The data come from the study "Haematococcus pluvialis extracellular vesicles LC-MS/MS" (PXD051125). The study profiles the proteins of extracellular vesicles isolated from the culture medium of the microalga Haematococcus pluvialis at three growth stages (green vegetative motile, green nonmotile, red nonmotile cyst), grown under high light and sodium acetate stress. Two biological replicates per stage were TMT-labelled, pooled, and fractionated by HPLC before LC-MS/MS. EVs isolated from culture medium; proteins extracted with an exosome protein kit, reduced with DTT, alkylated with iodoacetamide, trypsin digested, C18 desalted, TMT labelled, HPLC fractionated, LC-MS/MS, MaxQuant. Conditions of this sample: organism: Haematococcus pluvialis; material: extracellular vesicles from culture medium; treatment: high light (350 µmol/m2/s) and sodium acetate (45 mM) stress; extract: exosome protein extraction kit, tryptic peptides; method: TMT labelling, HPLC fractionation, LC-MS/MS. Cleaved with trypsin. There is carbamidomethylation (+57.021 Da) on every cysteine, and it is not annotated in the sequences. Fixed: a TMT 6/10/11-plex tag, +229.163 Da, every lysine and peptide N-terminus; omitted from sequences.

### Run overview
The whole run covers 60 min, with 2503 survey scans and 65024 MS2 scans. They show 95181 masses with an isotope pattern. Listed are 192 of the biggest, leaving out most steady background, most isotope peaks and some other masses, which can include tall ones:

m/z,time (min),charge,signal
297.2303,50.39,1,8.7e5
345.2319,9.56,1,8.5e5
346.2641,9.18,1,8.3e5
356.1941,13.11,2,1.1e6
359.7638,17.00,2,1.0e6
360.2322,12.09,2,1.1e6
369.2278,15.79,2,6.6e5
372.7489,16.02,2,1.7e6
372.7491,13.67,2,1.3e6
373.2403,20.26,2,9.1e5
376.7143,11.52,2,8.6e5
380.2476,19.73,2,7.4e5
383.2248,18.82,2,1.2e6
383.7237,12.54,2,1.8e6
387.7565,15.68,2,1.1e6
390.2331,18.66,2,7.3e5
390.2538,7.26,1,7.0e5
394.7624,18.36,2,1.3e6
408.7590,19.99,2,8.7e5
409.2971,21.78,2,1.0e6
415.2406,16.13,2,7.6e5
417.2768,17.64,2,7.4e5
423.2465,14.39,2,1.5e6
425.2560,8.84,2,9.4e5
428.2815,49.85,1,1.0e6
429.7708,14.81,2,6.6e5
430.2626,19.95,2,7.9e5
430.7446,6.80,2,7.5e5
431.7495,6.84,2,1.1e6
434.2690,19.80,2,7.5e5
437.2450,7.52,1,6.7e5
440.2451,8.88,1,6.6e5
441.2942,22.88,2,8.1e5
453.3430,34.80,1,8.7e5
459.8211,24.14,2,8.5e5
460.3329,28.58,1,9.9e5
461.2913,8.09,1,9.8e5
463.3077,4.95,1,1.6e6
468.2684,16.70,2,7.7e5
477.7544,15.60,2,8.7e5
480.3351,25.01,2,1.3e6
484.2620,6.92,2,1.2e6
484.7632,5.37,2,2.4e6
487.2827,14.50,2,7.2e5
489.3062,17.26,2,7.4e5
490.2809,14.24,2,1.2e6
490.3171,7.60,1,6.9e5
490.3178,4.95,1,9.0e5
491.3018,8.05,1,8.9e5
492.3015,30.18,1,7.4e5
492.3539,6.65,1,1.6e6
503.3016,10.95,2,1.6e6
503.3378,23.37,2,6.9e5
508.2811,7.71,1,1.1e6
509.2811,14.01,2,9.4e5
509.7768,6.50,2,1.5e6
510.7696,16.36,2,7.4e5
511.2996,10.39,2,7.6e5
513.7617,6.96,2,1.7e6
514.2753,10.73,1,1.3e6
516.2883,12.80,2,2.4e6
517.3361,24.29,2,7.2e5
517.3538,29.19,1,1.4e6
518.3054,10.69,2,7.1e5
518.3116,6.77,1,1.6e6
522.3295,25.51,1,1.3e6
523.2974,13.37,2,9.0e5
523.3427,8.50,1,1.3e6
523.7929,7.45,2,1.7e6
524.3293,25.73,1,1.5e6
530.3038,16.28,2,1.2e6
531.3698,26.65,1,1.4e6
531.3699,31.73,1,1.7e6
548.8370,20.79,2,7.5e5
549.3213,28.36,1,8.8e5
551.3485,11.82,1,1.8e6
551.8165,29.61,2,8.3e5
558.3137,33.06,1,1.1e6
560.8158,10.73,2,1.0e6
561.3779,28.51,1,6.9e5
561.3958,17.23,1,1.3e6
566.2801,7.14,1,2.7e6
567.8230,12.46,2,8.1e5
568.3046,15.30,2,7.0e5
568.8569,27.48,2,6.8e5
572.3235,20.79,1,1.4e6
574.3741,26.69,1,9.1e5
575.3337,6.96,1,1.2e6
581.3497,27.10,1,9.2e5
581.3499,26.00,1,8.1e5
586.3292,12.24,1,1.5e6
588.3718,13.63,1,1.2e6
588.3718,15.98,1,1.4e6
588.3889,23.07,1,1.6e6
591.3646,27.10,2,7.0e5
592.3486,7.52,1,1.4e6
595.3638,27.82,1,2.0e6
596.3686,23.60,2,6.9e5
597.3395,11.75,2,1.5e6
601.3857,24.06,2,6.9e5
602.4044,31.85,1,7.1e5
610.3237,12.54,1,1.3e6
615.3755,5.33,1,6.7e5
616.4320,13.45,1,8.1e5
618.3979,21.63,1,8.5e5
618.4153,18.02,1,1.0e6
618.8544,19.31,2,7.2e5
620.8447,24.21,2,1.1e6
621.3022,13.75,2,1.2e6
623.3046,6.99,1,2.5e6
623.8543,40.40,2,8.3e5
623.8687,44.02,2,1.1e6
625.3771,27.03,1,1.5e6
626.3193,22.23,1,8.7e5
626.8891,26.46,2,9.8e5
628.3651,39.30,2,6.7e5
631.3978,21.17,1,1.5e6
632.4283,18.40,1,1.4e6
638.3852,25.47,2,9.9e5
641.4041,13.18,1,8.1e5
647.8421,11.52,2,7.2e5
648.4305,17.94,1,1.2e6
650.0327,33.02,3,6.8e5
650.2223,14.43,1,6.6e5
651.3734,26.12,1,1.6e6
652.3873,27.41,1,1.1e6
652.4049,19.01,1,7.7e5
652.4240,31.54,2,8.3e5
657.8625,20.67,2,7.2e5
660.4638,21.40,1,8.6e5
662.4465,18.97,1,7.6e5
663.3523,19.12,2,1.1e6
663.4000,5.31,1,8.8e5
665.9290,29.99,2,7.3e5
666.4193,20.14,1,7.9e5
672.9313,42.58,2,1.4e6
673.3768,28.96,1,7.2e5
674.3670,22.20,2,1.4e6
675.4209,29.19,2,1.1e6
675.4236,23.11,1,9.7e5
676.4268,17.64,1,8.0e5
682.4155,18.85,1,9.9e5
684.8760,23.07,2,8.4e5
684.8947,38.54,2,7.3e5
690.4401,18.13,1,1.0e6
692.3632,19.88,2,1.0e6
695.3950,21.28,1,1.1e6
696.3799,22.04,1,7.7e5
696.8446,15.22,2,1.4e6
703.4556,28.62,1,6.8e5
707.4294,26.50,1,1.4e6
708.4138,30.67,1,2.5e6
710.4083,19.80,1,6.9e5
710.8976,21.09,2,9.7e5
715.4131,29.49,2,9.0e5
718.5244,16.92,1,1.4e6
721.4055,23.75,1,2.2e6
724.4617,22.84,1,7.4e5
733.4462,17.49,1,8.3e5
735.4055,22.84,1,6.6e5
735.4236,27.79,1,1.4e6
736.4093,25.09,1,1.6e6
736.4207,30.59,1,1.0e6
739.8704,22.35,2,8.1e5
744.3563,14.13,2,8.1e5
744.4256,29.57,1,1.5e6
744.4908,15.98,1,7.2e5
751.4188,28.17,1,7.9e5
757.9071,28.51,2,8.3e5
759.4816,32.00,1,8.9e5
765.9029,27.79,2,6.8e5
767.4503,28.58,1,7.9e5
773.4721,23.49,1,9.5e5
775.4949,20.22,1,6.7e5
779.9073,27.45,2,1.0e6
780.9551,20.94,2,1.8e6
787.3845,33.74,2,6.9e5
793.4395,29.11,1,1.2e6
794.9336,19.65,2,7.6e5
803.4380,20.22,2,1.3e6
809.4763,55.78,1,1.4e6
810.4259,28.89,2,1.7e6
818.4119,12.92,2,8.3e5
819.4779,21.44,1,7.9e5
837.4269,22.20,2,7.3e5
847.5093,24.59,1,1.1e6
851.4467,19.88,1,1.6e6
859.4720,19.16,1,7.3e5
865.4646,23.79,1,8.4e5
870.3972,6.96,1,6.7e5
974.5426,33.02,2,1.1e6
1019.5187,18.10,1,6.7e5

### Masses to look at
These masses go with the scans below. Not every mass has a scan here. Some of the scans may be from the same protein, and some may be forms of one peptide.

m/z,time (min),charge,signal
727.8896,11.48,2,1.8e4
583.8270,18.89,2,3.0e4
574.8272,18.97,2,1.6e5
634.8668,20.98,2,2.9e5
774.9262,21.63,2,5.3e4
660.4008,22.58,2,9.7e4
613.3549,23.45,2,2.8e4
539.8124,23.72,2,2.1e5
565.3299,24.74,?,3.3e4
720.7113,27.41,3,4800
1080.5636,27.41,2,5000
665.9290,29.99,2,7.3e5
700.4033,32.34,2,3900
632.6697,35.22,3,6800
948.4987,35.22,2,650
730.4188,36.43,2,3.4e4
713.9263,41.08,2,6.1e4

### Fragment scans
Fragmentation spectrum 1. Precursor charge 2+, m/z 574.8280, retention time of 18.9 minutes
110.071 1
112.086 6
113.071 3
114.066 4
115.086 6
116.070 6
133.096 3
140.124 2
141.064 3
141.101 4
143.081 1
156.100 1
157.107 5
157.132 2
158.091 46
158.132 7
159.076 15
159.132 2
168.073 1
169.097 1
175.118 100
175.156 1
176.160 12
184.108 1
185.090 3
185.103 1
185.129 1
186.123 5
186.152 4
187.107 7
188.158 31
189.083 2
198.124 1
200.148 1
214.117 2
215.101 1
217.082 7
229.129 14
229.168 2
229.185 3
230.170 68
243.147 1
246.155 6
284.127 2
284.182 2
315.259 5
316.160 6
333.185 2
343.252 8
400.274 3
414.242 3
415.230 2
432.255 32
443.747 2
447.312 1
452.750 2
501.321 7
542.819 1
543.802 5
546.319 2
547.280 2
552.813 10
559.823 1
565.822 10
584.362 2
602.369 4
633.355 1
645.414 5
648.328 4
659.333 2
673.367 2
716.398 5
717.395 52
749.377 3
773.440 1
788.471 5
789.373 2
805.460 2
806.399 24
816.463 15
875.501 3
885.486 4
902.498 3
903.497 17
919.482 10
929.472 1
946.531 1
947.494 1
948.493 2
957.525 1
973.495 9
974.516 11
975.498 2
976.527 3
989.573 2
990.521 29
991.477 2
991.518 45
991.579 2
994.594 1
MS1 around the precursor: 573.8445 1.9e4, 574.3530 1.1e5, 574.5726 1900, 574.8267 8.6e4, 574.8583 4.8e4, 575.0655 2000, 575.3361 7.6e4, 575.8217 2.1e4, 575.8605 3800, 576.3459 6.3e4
What each peak is: 175.118 [y1+ +R] | 246.155 [y2+ +A] | 333.185 [y3+ +S] | 432.255 [y4+ +V] | 547.280 [y5+ +D] | 648.328 [y6+ +T] | 749.377 [y7+ +T] | 806.399 [y8+ +G] | 343.252 [b1+ +L] | 400.274 [b2+ +G] | 501.321 [b3+ +T] | 602.369 [b4+ +T] | 717.395 [b5+ +D] | 816.463 [b6+ +V] | 903.497 [b7+ +S] | 157.107 [y1-H2O+] | 158.091 [y1-NH3+] | 229.129 [y2-NH3+] | 316.160 [y3-NH3+] | 414.242 [y4-H2O+] | 415.230 [y4-NH3+] | 789.373 [y8-NH3+] | 584.362 [b4-H2O+] | 885.486 [b7-H2O+] | 315.259 [a1+] | 788.471 [a6+] | 875.501 [a7+] | 565.822 [precursor-H2O++] | 141.064 [int(GT-H2O)] | 159.076 [int(GT)] | 169.097 [int(VS-H2O)] | 187.107 [int(VS)] | 215.101 [int(DV)] | 217.082 [int(TD)] | 112.086 [immonium R-NH3] | 230.170 [whole tag]
Peptide: LGTTDVSAR (high)

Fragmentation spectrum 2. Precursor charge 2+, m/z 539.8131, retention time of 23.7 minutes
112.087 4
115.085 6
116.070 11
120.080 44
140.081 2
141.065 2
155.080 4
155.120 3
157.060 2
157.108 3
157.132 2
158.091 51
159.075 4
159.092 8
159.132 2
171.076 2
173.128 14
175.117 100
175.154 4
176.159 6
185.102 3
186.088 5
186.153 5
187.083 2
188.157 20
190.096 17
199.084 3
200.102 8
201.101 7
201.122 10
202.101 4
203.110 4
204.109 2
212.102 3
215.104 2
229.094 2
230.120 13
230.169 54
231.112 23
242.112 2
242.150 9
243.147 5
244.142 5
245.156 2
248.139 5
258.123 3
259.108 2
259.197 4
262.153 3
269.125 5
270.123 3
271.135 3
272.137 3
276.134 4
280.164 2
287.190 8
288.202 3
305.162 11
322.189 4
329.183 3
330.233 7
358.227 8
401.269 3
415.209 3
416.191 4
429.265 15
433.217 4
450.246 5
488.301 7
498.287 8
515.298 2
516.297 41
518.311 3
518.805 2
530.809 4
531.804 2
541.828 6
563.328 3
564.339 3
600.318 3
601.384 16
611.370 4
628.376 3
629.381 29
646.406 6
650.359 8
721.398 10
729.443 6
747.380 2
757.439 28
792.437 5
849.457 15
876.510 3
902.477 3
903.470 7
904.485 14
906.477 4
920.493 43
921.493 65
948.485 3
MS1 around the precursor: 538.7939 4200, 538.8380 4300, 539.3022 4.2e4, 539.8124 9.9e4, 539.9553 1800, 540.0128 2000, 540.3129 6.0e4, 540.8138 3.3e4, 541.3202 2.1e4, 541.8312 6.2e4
What each peak is: 175.117 [y1+ +R] | 322.189 [y2+ +F] | 450.246 [y3+ +Q] | 563.328 [y4+ +I] | 650.359 [y5+ +S] | 721.398 [y6+ +A] | 792.437 [y7+ +A] | 287.190 [b1+ +G] | 358.227 [b2+ +A] | 429.265 [b3+ +A] | 516.297 [b4+ +S] | 629.381 [b5+ +I] | 757.439 [b6+ +Q] | 157.108 [y1-H2O+] | 158.091 [y1-NH3+] | 305.162 [y2-NH3+] | 433.217 [y3-NH3+] | 498.287 [b4-H2O+] | 611.370 [b5-H2O+] | 259.197 [a1+] | 330.233 [a2+] | 401.269 [a3+] | 488.301 [a4+] | 601.384 [a5+] | 729.443 [a6+] | 530.809 [precursor-H2O++] | 141.065 [int(AS-H2O)] | 159.075 [int(AS)] | 173.128 [int(SI-CO)] | 201.122 [int(SI)] | 242.150 [int(IQ)] | 248.139 [int(QF-CO)] | 276.134 [int(QF)] | 329.183 [int(SIQ)] | 112.087 [immonium R-NH3] | 120.080 [immonium F] | 230.169 [whole tag]
Peptide: GAASIQFR (high)

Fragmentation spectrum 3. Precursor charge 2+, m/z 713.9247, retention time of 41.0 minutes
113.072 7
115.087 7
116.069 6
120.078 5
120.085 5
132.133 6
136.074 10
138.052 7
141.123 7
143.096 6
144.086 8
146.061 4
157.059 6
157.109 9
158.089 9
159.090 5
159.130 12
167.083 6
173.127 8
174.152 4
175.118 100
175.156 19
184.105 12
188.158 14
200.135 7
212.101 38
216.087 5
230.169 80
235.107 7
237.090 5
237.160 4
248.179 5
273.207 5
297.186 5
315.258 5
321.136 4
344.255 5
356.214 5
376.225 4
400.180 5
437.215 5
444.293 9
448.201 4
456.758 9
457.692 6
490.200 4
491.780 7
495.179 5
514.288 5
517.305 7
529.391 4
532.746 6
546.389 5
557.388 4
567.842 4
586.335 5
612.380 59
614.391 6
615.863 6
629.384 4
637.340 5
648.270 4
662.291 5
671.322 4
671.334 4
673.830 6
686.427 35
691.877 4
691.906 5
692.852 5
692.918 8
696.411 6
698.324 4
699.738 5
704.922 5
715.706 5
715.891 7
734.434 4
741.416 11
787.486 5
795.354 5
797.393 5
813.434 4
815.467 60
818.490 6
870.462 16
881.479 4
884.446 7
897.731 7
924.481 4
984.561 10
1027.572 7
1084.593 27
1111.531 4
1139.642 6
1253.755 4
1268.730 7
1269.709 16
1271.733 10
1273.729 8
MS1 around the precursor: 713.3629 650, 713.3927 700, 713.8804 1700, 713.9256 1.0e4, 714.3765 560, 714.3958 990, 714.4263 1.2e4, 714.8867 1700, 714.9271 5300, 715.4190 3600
What each peak is: 175.118 [y1+ +R] | 612.380 [y5+] | 741.416 [y6+ +E] | 870.462 [y7+ +E] | 1084.593 [y9+ +TI] | 444.293 [b2+ +LT] | 557.388 [b3+ +I] | 686.427 [b4+ +E] | 815.467 [b5+ +E] | 1139.642 [b8+ +PNL] | 158.089 [y1-NH3+] | 315.258 [a1+] | 529.391 [a3+] | 704.922 [precursor-H2O++] | 230.169 [whole tag]
Peptide: LTIEEPNLIR (high)

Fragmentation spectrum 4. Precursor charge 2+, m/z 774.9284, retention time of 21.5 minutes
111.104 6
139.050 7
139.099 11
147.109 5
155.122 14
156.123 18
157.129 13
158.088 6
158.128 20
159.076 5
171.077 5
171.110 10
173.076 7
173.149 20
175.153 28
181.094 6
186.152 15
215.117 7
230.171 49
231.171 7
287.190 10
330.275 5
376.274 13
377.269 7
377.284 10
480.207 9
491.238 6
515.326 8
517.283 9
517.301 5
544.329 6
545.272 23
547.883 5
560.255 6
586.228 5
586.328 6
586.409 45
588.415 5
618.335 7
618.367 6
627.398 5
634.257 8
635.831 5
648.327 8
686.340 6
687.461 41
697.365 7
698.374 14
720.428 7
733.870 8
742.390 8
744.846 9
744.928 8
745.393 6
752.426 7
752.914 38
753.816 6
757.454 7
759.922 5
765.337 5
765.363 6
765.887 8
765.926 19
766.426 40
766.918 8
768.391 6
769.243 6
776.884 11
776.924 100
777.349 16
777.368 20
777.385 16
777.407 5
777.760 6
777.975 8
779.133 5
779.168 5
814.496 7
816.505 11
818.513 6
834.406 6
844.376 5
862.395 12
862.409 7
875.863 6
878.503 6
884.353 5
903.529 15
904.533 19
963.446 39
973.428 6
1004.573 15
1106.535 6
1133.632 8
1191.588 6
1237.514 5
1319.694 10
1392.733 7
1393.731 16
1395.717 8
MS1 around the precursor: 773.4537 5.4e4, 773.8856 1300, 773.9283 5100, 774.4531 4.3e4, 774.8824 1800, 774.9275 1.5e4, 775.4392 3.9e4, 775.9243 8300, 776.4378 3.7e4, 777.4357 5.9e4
What each peak is: 376.274 [y1+ +K] | 586.409 [y3+ +PL] | 687.461 [y4+ +T] | 816.505 [y5+ +E] | 903.529 [y6+ +S] | 1004.573 [y7+ +T] | 1133.632 [y8+ +E] | 287.190 [b1+ +G] | 545.272 [b3+ +EE] | 862.395 [b6+ +TSE] | 963.446 [b7+ +T] | 844.376 [b6-H2O+] | 517.283 [a3+] | 834.406 [a6+] | 765.926 [precursor-H2O++] | 766.426 [precursor-NH3++] | 230.171 [whole tag]
Peptide: GEETSETPLK (high)

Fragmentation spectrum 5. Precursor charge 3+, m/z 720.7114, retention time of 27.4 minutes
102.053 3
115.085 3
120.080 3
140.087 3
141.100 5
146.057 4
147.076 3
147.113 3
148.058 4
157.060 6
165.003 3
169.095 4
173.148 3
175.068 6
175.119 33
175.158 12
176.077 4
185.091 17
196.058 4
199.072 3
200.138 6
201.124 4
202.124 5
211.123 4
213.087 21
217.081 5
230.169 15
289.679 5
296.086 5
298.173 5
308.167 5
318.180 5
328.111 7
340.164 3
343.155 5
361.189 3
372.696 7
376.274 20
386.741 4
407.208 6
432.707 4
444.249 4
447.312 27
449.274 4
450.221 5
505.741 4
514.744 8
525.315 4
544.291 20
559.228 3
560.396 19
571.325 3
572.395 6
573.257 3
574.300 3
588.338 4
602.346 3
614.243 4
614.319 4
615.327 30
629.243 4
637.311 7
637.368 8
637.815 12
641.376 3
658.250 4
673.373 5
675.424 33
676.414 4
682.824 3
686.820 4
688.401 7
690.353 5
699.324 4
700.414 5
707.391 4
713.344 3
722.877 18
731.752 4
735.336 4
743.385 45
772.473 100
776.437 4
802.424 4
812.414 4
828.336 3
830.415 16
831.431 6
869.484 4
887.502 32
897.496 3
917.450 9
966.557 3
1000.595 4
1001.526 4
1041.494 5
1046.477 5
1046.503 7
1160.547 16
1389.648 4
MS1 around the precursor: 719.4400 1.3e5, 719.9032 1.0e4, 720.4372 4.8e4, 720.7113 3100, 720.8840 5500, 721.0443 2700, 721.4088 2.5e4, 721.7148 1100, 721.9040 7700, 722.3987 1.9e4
What each peak is: 376.274 [y1+ +K] | 447.312 [y2+ +A] | 560.396 [y3+ +I] | 675.424 [y4+ +D] | 772.473 [y5+ +P] | 386.741 [y5++] | 887.502 [y6+ +D] | 444.249 [y6++] | 544.291 [b3+ +ANE] | 615.327 [b4+ +A] | 743.385 [b5+ +Q] | 830.415 [b6+ +S] | 917.450 [b7+ +S] | 869.484 [y6-H2O+] | 812.414 [b6-H2O+] | 802.424 [a6+] | 185.091 [int(DP-CO)] | 199.072 [int(SE-H2O)] | 213.087 [int(DP)] | 217.081 [int(SE)] | 328.111 [int(DPD)] | 230.169 [whole tag]
Peptide: ANEAQSSENIDPDIAK (high)

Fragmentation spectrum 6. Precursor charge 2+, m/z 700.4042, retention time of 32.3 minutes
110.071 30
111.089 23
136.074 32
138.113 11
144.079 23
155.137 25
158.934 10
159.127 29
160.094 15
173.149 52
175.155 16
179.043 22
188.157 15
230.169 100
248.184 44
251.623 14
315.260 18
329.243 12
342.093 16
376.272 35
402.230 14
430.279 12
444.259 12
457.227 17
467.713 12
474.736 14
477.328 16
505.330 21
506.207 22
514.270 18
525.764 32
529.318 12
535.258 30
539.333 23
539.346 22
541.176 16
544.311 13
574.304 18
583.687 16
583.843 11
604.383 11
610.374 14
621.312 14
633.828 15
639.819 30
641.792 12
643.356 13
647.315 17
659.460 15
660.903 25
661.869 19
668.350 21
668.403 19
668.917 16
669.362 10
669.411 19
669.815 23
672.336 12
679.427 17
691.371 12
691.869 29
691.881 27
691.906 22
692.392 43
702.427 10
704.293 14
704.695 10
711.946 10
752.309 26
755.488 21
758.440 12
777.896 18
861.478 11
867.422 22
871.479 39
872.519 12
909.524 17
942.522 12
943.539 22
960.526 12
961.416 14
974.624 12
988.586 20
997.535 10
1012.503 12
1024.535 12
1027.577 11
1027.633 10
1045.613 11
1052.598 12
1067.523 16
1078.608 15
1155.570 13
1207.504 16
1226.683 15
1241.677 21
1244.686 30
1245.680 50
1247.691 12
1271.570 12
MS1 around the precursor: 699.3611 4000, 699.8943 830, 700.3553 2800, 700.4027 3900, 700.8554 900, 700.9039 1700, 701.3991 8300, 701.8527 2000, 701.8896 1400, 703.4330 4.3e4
What each peak is: 376.272 [y1+ +K] | 539.333 [y2+ +Y] | 610.374 [y3+ +A] | 871.479 [y5+ +NF] | 942.522 [y6+ +A] | 329.243 [b1+ +V] | 529.318 [b3+ +EA] | 643.356 [b4+ +N] | 861.478 [b6+ +FA] | 1024.535 [b7+ +Y] | 430.279 [a2+] | 691.881 [precursor-NH3++] | 136.074 [immonium Y] | 230.169 [whole tag]
Peptide: VEANFAYK (fairly high)

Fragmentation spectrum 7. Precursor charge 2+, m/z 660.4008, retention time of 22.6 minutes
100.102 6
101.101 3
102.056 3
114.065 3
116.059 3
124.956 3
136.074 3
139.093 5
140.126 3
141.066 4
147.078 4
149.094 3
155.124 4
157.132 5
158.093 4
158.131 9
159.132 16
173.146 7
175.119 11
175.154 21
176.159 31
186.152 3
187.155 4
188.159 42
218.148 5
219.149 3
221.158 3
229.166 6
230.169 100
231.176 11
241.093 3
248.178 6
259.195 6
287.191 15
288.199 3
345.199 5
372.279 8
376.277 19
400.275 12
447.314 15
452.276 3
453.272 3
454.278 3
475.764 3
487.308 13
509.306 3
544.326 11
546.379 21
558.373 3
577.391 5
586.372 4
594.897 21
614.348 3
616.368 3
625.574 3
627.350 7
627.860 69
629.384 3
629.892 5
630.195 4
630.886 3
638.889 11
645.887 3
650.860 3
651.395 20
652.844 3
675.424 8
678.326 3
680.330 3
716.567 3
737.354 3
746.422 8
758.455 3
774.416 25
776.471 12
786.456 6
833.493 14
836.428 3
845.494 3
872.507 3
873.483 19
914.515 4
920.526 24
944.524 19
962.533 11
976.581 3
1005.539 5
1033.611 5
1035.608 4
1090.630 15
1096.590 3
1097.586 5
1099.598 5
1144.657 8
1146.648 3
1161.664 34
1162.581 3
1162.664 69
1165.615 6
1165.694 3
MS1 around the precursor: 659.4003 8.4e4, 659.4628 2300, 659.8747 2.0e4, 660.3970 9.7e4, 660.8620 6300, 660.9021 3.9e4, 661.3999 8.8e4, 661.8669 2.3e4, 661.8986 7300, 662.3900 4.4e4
What each peak is: 376.277 [y1+ +K] | 447.314 [y2+ +A] | 546.379 [y3+ +V] | 675.424 [y4+ +E] | 776.471 [y5+ +T] | 833.493 [y6+ +G] | 920.526 [y7+ +S] | 1033.611 [y8+ +I] | 287.191 [b1+ +G] | 400.275 [b2+ +I] | 487.308 [b3+ +S] | 544.326 [b4+ +G] | 774.416 [b6+ +TE] | 873.483 [b7+ +V] | 944.524 [b8+ +A] | 758.455 [y5-H2O+] | 259.195 [a1+] | 372.279 [a2+] | 746.422 [a6+] | 845.494 [a7+] | 651.395 [precursor-H2O++] | 102.056 [immonium E] | 230.169 [whole tag]
Peptide: GISGTEVAK (high)

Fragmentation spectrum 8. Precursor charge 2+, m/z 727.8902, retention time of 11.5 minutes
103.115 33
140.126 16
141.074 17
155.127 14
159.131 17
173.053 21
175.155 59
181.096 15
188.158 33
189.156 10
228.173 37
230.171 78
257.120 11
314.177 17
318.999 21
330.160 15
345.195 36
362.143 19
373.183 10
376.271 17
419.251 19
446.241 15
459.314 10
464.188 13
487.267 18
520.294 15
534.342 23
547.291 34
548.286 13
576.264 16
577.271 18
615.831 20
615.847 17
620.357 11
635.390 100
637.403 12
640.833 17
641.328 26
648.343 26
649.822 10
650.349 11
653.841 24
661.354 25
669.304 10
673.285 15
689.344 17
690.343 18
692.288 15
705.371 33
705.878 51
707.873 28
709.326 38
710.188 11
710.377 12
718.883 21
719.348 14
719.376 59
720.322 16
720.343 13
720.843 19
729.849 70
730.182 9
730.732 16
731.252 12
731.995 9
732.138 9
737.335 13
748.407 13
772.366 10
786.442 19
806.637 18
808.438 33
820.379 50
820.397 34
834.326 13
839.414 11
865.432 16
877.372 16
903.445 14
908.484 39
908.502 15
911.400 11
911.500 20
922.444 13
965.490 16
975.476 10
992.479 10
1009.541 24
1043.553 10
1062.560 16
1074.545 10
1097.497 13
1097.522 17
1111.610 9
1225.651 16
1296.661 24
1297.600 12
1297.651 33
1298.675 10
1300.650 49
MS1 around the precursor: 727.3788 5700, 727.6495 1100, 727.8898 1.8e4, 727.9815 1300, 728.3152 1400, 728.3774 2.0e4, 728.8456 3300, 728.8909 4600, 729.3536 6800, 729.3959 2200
What each peak is: 376.271 [y1+ +K] | 534.342 [y3+ +AS] | 635.390 [y4+ +T] | 908.484 [y7+ +TGD] | 1009.541 [y8+ +T] | 345.195 [b1+ +D] | 446.241 [b2+ +T] | 547.291 [b3+ +T] | 648.343 [b4+ +T] | 705.371 [b5+ +G] | 820.397 [b6+ +D] | 992.479 [b8+ +TA] | 718.883 [precursor-H2O++] | 719.376 [precursor-NH3++] | 230.171 [whole tag]
Peptide: DTTTGDTASK (high)

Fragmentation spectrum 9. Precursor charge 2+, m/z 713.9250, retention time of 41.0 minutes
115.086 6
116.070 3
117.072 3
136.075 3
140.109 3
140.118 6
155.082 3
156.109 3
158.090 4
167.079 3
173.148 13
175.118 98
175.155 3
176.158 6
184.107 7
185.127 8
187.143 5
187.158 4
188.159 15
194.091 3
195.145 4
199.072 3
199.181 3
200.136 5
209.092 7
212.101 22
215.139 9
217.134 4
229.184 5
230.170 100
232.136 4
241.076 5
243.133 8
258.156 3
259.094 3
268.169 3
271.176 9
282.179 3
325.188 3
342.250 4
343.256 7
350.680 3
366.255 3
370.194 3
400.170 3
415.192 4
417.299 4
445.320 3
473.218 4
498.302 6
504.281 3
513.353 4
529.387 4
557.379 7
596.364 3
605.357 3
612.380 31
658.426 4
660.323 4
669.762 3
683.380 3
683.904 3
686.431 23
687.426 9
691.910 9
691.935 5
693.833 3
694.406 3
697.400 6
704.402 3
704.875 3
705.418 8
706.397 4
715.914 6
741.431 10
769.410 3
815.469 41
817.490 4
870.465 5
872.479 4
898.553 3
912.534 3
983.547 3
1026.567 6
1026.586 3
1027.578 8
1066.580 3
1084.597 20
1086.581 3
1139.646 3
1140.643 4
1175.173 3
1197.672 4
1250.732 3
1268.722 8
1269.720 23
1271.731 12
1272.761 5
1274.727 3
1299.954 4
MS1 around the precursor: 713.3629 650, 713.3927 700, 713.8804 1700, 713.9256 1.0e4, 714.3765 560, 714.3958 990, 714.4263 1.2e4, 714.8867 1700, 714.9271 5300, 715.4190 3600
The same precursor as scan 3 and at about the same time. Shared peaks include that scan's b4+, b5+, b8+, y1+, y5+, y6+, y7+ and y9+.
What each peak is: 175.118 [y1+ +R] | 612.380 [y5+] | 741.431 [y6+ +E] | 870.465 [y7+ +E] | 983.547 [y8+ +I] | 1084.597 [y9+ +T] | 343.256 [b1+ +L] | 557.379 [b3+ +TI] | 686.431 [b4+ +E] | 815.469 [b5+ +E] | 912.534 [b6+ +P] | 1026.567 [b7+ +N] | 1139.646 [b8+ +L] | 158.090 [y1-NH3+] | 271.176 [y2-NH3+] | 498.302 [y4-NH3+] | 1066.580 [y9-H2O+] | 529.387 [a3+] | 705.418 [precursor-NH3++] | 325.188 [int(PNL)] | 230.170 [whole tag] | 1140.643 [b8+ isotope]
Peptide: LTIEEPNLIR (high)

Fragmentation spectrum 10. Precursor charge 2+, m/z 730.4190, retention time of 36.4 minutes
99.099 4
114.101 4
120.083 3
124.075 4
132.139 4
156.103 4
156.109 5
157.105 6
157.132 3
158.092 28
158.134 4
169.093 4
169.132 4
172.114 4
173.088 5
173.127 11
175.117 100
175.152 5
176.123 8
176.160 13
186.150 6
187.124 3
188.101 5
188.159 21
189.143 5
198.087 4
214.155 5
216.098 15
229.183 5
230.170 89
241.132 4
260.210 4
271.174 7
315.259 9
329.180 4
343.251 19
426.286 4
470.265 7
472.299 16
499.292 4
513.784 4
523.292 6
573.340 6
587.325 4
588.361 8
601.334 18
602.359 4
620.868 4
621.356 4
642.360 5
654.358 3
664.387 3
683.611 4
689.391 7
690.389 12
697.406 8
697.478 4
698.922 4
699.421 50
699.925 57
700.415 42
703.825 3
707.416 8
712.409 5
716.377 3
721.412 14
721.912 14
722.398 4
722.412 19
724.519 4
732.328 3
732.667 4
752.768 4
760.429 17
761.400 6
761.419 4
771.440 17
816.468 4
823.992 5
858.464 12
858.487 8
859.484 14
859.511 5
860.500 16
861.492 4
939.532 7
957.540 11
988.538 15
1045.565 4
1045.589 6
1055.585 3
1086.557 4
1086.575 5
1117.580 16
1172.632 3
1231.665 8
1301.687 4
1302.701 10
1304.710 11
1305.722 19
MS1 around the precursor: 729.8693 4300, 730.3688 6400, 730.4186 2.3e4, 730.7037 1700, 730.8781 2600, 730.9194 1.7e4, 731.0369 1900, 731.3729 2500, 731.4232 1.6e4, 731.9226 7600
What each peak is: 175.117 [y1+ +R] | 602.359 [y5+] | 689.391 [y6+ +S] | 760.429 [y7+ +A] | 988.538 [y9+ +EV] | 1117.580 [y10+ +E] | 343.251 [b1+ +L] | 472.299 [b2+ +E] | 601.334 [b3+ +E] | 700.415 [b4+ +V] | 771.440 [b5+ +A] | 858.487 [b6+ +S] | 957.540 [b7+ +V] | 1172.632 [b9+ +SQ] | 158.092 [y1-NH3+] | 271.174 [y2-NH3+] | 939.532 [b7-H2O+] | 315.259 [a1+] | 573.340 [a3+] | 721.412 [precursor-H2O++] | 721.912 [precursor-NH3++] | 329.180 [int(SQL)] | 230.170 [whole tag] | 722.412 [precursor-NH3++ isotope]
Peptide: LEEVASVSQLR (high)

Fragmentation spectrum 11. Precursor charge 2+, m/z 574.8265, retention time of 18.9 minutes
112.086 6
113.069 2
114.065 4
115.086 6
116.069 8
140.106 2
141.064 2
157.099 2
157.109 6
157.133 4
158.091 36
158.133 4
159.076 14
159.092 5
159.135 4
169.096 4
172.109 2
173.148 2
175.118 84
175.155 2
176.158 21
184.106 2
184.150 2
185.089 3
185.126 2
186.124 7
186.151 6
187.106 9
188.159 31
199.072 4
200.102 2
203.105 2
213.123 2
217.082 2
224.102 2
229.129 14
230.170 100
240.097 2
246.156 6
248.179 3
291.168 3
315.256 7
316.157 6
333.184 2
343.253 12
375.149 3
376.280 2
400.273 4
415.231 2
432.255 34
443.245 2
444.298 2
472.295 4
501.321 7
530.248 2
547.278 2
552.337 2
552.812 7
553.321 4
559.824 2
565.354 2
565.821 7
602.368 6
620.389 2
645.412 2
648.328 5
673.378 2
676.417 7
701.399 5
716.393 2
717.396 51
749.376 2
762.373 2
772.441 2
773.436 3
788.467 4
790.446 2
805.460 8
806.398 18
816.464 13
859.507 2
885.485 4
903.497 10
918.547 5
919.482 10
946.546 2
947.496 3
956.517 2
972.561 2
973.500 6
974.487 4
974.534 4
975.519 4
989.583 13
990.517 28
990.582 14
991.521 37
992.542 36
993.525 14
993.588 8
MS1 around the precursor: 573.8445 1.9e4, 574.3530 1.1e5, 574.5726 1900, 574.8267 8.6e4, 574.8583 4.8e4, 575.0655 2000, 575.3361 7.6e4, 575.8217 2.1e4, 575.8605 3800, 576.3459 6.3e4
The same precursor as scan 1 and at about the same time. Shared peaks include that scan's y1+, y2+, y3+, y4+, y5+, y6+, y7+ and y8+.
What each peak is: 175.118 [y1+ +R] | 246.156 [y2+ +A] | 333.184 [y3+ +S] | 432.255 [y4+ +V] | 547.278 [y5+ +D] | 648.328 [y6+ +T] | 749.376 [y7+ +T] | 806.398 [y8+ +G] | 343.253 [b1+ +L] | 400.273 [b2+ +G] | 501.321 [b3+ +T] | 602.368 [b4+ +T] | 717.396 [b5+ +D] | 816.464 [b6+ +V] | 903.497 [b7+ +S] | 974.534 [b8+ +A] | 157.109 [y1-H2O+] | 158.091 [y1-NH3+] | 229.129 [y2-NH3+] | 316.157 [y3-NH3+] | 415.231 [y4-NH3+] | 885.485 [b7-H2O+] | 956.517 [b8-H2O+] | 315.256 [a1+] | 788.467 [a6+] | 565.821 [precursor-H2O++] | 375.149 [int(GTTD)] | 112.086 [immonium R-NH3] | 230.170 [whole tag] | 159.092 [y1-NH3+ isotope]
Peptide: LGTTDVSAR (high)

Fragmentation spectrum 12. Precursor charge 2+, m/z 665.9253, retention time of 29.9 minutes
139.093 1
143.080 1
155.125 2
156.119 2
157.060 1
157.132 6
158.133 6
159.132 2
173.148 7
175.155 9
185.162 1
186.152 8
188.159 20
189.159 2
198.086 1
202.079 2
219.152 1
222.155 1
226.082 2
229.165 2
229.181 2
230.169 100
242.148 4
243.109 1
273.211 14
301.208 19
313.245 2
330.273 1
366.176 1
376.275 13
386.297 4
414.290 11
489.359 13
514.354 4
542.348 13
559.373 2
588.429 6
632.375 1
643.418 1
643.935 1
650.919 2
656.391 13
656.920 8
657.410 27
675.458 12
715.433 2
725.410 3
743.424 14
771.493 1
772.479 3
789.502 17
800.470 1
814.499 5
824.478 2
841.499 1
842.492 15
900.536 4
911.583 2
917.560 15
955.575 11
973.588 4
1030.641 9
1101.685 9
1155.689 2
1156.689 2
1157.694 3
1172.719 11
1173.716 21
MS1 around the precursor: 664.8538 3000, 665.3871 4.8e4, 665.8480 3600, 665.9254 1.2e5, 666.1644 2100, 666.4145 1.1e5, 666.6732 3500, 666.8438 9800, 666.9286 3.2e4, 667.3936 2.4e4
What each peak is: 376.275 [y1+ +K] | 489.359 [y2+ +L] | 588.429 [y3+ +V] | 675.458 [y4+ +S] | 789.502 [y5+ +N] | 917.560 [y6+ +Q] | 1030.641 [y7+ +L] | 301.208 [b1+ +A] | 414.290 [b2+ +L] | 542.348 [b3+ +Q] | 656.391 [b4+ +N] | 743.424 [b5+ +S] | 842.492 [b6+ +V] | 955.575 [b7+ +L] | 771.493 [y5-H2O+] | 772.479 [y5-NH3+] | 900.536 [y6-NH3+] | 725.410 [b5-H2O+] | 824.478 [b6-H2O+] | 273.211 [a1+] | 386.297 [a2+] | 514.354 [a3+] | 715.433 [a5+] | 814.499 [a6+] | 656.920 [precursor-H2O++] | 657.410 [precursor-NH3++] | 242.148 [int(LQ)] | 243.109 [int(QN)] | 230.169 [whole tag]
Peptide: ALQNSVLK (high)

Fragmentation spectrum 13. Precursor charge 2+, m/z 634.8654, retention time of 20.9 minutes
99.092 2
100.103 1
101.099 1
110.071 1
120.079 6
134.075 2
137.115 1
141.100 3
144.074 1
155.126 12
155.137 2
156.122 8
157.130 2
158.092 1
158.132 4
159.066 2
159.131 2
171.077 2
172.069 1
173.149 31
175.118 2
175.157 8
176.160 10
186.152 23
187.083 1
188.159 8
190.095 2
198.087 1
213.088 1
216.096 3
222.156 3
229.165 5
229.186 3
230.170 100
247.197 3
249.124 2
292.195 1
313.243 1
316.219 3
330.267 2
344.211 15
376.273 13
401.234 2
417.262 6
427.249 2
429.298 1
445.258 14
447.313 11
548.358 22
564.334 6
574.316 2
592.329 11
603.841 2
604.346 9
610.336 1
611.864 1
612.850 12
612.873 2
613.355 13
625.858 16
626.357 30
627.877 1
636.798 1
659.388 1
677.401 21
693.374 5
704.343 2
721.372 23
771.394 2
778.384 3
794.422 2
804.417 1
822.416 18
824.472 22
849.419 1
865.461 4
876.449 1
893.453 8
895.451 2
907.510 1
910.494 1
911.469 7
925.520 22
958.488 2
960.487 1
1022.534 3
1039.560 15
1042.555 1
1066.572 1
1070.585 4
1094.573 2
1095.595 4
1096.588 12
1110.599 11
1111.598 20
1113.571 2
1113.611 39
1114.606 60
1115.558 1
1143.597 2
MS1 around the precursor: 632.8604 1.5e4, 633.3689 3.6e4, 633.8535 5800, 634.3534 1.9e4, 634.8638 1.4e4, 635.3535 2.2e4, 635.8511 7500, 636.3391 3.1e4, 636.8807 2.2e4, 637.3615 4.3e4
What each peak is: 376.273 [y1+ +K] | 447.313 [y2+ +A] | 548.358 [y3+ +T] | 677.401 [y4+ +E] | 824.472 [y5+ +F] | 925.520 [y6+ +T] | 344.211 [b1+ +N] | 445.258 [b2+ +T] | 592.329 [b3+ +F] | 721.372 [b4+ +E] | 822.416 [b5+ +T] | 893.453 [b6+ +A] | 429.298 [y2-H2O+] | 659.388 [y4-H2O+] | 907.510 [y6-H2O+] | 427.249 [b2-H2O+] | 574.316 [b3-H2O+] | 704.343 [b4-NH3+] | 804.417 [b5-H2O+] | 316.219 [a1+] | 417.262 [a2+] | 564.334 [a3+] | 693.374 [a4+] | 794.422 [a5+] | 865.461 [a6+] | 625.858 [precursor-H2O++] | 626.357 [precursor-NH3++] | 120.079 [immonium F] | 230.170 [whole tag]
Peptide: NTFETAK (high)

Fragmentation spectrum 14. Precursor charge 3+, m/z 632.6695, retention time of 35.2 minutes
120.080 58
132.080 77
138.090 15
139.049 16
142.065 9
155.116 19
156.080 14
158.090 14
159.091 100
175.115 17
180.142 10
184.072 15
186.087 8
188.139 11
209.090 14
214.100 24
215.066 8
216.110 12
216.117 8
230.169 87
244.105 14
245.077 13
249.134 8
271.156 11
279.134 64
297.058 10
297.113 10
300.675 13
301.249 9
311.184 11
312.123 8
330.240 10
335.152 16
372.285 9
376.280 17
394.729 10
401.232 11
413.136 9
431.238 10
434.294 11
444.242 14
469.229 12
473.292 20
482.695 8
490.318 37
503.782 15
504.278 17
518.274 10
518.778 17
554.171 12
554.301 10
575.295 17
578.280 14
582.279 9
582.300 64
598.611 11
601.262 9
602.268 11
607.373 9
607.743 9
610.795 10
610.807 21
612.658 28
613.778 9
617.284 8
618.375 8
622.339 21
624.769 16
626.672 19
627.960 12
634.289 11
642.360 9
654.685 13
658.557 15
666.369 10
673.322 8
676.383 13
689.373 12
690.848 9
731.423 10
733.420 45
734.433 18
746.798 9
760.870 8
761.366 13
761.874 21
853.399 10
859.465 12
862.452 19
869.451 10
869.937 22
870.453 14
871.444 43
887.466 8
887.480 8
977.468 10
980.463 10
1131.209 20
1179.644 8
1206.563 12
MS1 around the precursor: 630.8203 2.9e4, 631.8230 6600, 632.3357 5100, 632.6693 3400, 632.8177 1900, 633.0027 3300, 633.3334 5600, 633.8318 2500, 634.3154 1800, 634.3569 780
What each peak is: 376.280 [y1+ +K] | 490.318 [y2+ +N] | 733.420 [y4+ +GW] | 862.452 [y5+ +E] | 1179.644 [y8+ +GLF] | 887.480 [b6+] | 444.242 [b6++] | 582.300 [b8++ +FE] | 610.807 [b9++ +G] | 760.870 [b11++ +WN] | 473.292 [y2-NH3+] | 870.453 [b6-NH3+] | 626.672 [precursor-H2O+++] | 120.080 [immonium F] | 159.091 [immonium W] | 230.169 [whole tag] | 761.366 [b11++ isotope] | 761.874 [b11++ 2nd isotope]
Peptide: SREDGLFEGWNK (high)

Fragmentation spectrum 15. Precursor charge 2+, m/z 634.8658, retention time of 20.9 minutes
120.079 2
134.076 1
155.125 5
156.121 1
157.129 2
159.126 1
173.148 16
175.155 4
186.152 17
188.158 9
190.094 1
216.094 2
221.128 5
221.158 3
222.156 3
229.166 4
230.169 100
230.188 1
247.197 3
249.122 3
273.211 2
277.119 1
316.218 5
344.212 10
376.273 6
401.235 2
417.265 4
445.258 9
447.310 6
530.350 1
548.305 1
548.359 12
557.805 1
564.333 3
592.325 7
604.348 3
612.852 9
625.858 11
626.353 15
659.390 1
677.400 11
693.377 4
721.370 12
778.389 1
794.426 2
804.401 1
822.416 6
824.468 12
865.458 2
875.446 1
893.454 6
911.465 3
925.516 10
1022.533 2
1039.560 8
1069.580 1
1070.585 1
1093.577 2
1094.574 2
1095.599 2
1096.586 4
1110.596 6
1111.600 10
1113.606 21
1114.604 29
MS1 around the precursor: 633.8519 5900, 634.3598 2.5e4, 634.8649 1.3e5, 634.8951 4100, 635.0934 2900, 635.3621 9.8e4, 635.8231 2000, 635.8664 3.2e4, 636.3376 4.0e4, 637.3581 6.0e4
Same precursor as scan 13 and at about the same time. Recurring here: that scan's b5+, b6+, y1+, y2+, y3+, y4+, y5+ and y6+.
What each peak is: 376.273 [y1+ +K] | 447.310 [y2+ +A] | 548.359 [y3+ +T] | 677.400 [y4+ +E] | 824.468 [y5+ +F] | 925.516 [y6+ +T] | 344.212 [b1+ +N] | 445.258 [b2+ +T] | 592.325 [b3+ +F] | 721.370 [b4+ +E] | 822.416 [b5+ +T] | 893.454 [b6+ +A] | 530.350 [y3-H2O+] | 659.390 [y4-H2O+] | 804.401 [b5-H2O+] | 875.446 [b6-H2O+] | 316.218 [a1+] | 417.265 [a2+] | 564.333 [a3+] | 693.377 [a4+] | 794.426 [a5+] | 865.458 [a6+] | 625.858 [precursor-H2O++] | 626.353 [precursor-NH3++] | 120.079 [immonium F] | 230.169 [whole tag]
Peptide: NTFETAK (high)

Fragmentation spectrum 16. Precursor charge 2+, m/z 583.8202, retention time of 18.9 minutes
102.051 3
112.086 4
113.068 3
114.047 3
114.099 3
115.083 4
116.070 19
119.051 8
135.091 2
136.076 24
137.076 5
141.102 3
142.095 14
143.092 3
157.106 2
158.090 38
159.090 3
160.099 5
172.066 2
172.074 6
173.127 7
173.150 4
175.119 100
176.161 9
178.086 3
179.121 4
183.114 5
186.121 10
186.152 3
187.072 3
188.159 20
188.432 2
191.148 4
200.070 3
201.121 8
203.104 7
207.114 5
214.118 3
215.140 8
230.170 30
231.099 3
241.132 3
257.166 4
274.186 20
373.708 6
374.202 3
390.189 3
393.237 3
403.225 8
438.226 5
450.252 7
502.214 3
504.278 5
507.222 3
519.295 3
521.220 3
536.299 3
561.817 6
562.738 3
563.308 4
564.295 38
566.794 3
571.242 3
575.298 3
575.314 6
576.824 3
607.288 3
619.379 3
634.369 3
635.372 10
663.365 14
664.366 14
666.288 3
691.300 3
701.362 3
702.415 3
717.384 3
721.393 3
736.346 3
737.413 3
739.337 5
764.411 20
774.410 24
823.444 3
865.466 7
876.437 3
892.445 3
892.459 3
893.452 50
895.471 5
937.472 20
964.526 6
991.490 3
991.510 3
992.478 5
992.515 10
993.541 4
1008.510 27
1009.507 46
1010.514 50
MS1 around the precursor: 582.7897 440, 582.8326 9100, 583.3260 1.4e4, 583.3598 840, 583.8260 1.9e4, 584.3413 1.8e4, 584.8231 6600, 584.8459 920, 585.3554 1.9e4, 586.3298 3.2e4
What each peak is: 175.119 [y1+ +R] | 274.186 [y2+ +V] | 403.225 [y3+ +E] | 504.278 [y4+ +T] | 717.384 [y6+ +NV] | 774.410 [y7+ +G] | 393.237 [b1+ +Y] | 450.252 [b2+ +G] | 564.295 [b3+ +N] | 663.365 [b4+ +V] | 764.411 [b5+ +T] | 893.452 [b6+ +E] | 992.515 [b7+ +V] | 157.106 [y1-H2O+] | 158.090 [y1-NH3+] | 257.166 [y2-NH3+] | 876.437 [b6-NH3+] | 536.299 [a3+] | 635.372 [a4+] | 964.526 [a7+] | 575.314 [precursor-NH3++] | 173.127 [int(VT-CO)] | 183.114 [int(VT-H2O)] | 186.121 [int(NV-CO)] | 201.121 [int(VT)] | 214.118 [int(NV)] | 112.086 [immonium R-NH3] | 136.076 [immonium Y] | 230.170 [whole tag]
Peptide: YGNVTEVR (high)

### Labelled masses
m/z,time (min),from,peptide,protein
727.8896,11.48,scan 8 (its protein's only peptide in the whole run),DTTTGDTASK,DGAT2C (rests on one peptide)
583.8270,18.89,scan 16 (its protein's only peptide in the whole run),YGNVTEVR,RRM domain-containing protein (A0A6A0A1Y4) (rests on one peptide)
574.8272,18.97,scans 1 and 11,LGTTDVSAR,P-type Ca(2+) transporter (A0A699YEU2)
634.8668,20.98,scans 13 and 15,NTFETAK,atpE
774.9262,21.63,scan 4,GEETSETPLK,P-type Ca(2+) transporter (A0A699YEU2)
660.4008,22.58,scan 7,GISGTEVAK,P-type Ca(2+) transporter (A0A699YEU2)
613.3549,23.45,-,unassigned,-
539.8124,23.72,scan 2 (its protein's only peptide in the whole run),GAASIQFR,rpl20 (rests on one peptide)
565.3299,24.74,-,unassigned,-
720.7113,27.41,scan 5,ANEAQSSENIDPDIAK,atpE
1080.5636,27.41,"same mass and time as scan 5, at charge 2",ANEAQSSENIDPDIAK,atpE
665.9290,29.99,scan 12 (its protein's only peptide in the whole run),ALQNSVLK,fructose-bisphosphate aldolase (A0A699ZLL6) (rests on one peptide)
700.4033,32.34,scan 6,VEANFAYK,atpE
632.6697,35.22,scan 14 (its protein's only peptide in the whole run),SREDGLFEGWNK,Glycosyltransferase (A0A699ZH96) (rests on one peptide)
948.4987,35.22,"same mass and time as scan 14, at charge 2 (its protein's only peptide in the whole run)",SREDGLFEGWNK,Glycosyltransferase (A0A699ZH96) (rests on one peptide)
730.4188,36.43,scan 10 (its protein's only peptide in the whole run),LEEVASVSQLR,Uncharacterized protein (A0A6A0A8V7) (rests on one peptide)
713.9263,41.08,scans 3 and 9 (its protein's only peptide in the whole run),LTIEEPNLIR,Uncharacterized protein (A0A699ZBF9) (rests on one peptide)

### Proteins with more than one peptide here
- Scans 1, 4, 7 and 11: 3 peptides of P-type Ca(2+) transporter (HaLaN_03654, A0A699YEU2, Haematococcus lacustris). These scans cover residues 250-259, 504-512 and 763-771 of its 1024 residues.
- Scans 5, 6, 13 and 15: 3 peptides of ATP synthase epsilon chain, chloroplastic (atpE, A0A0S2IDF9, Haematococcus lacustris). These scans cover residues 78-100 and 113-120 of its 135 residues.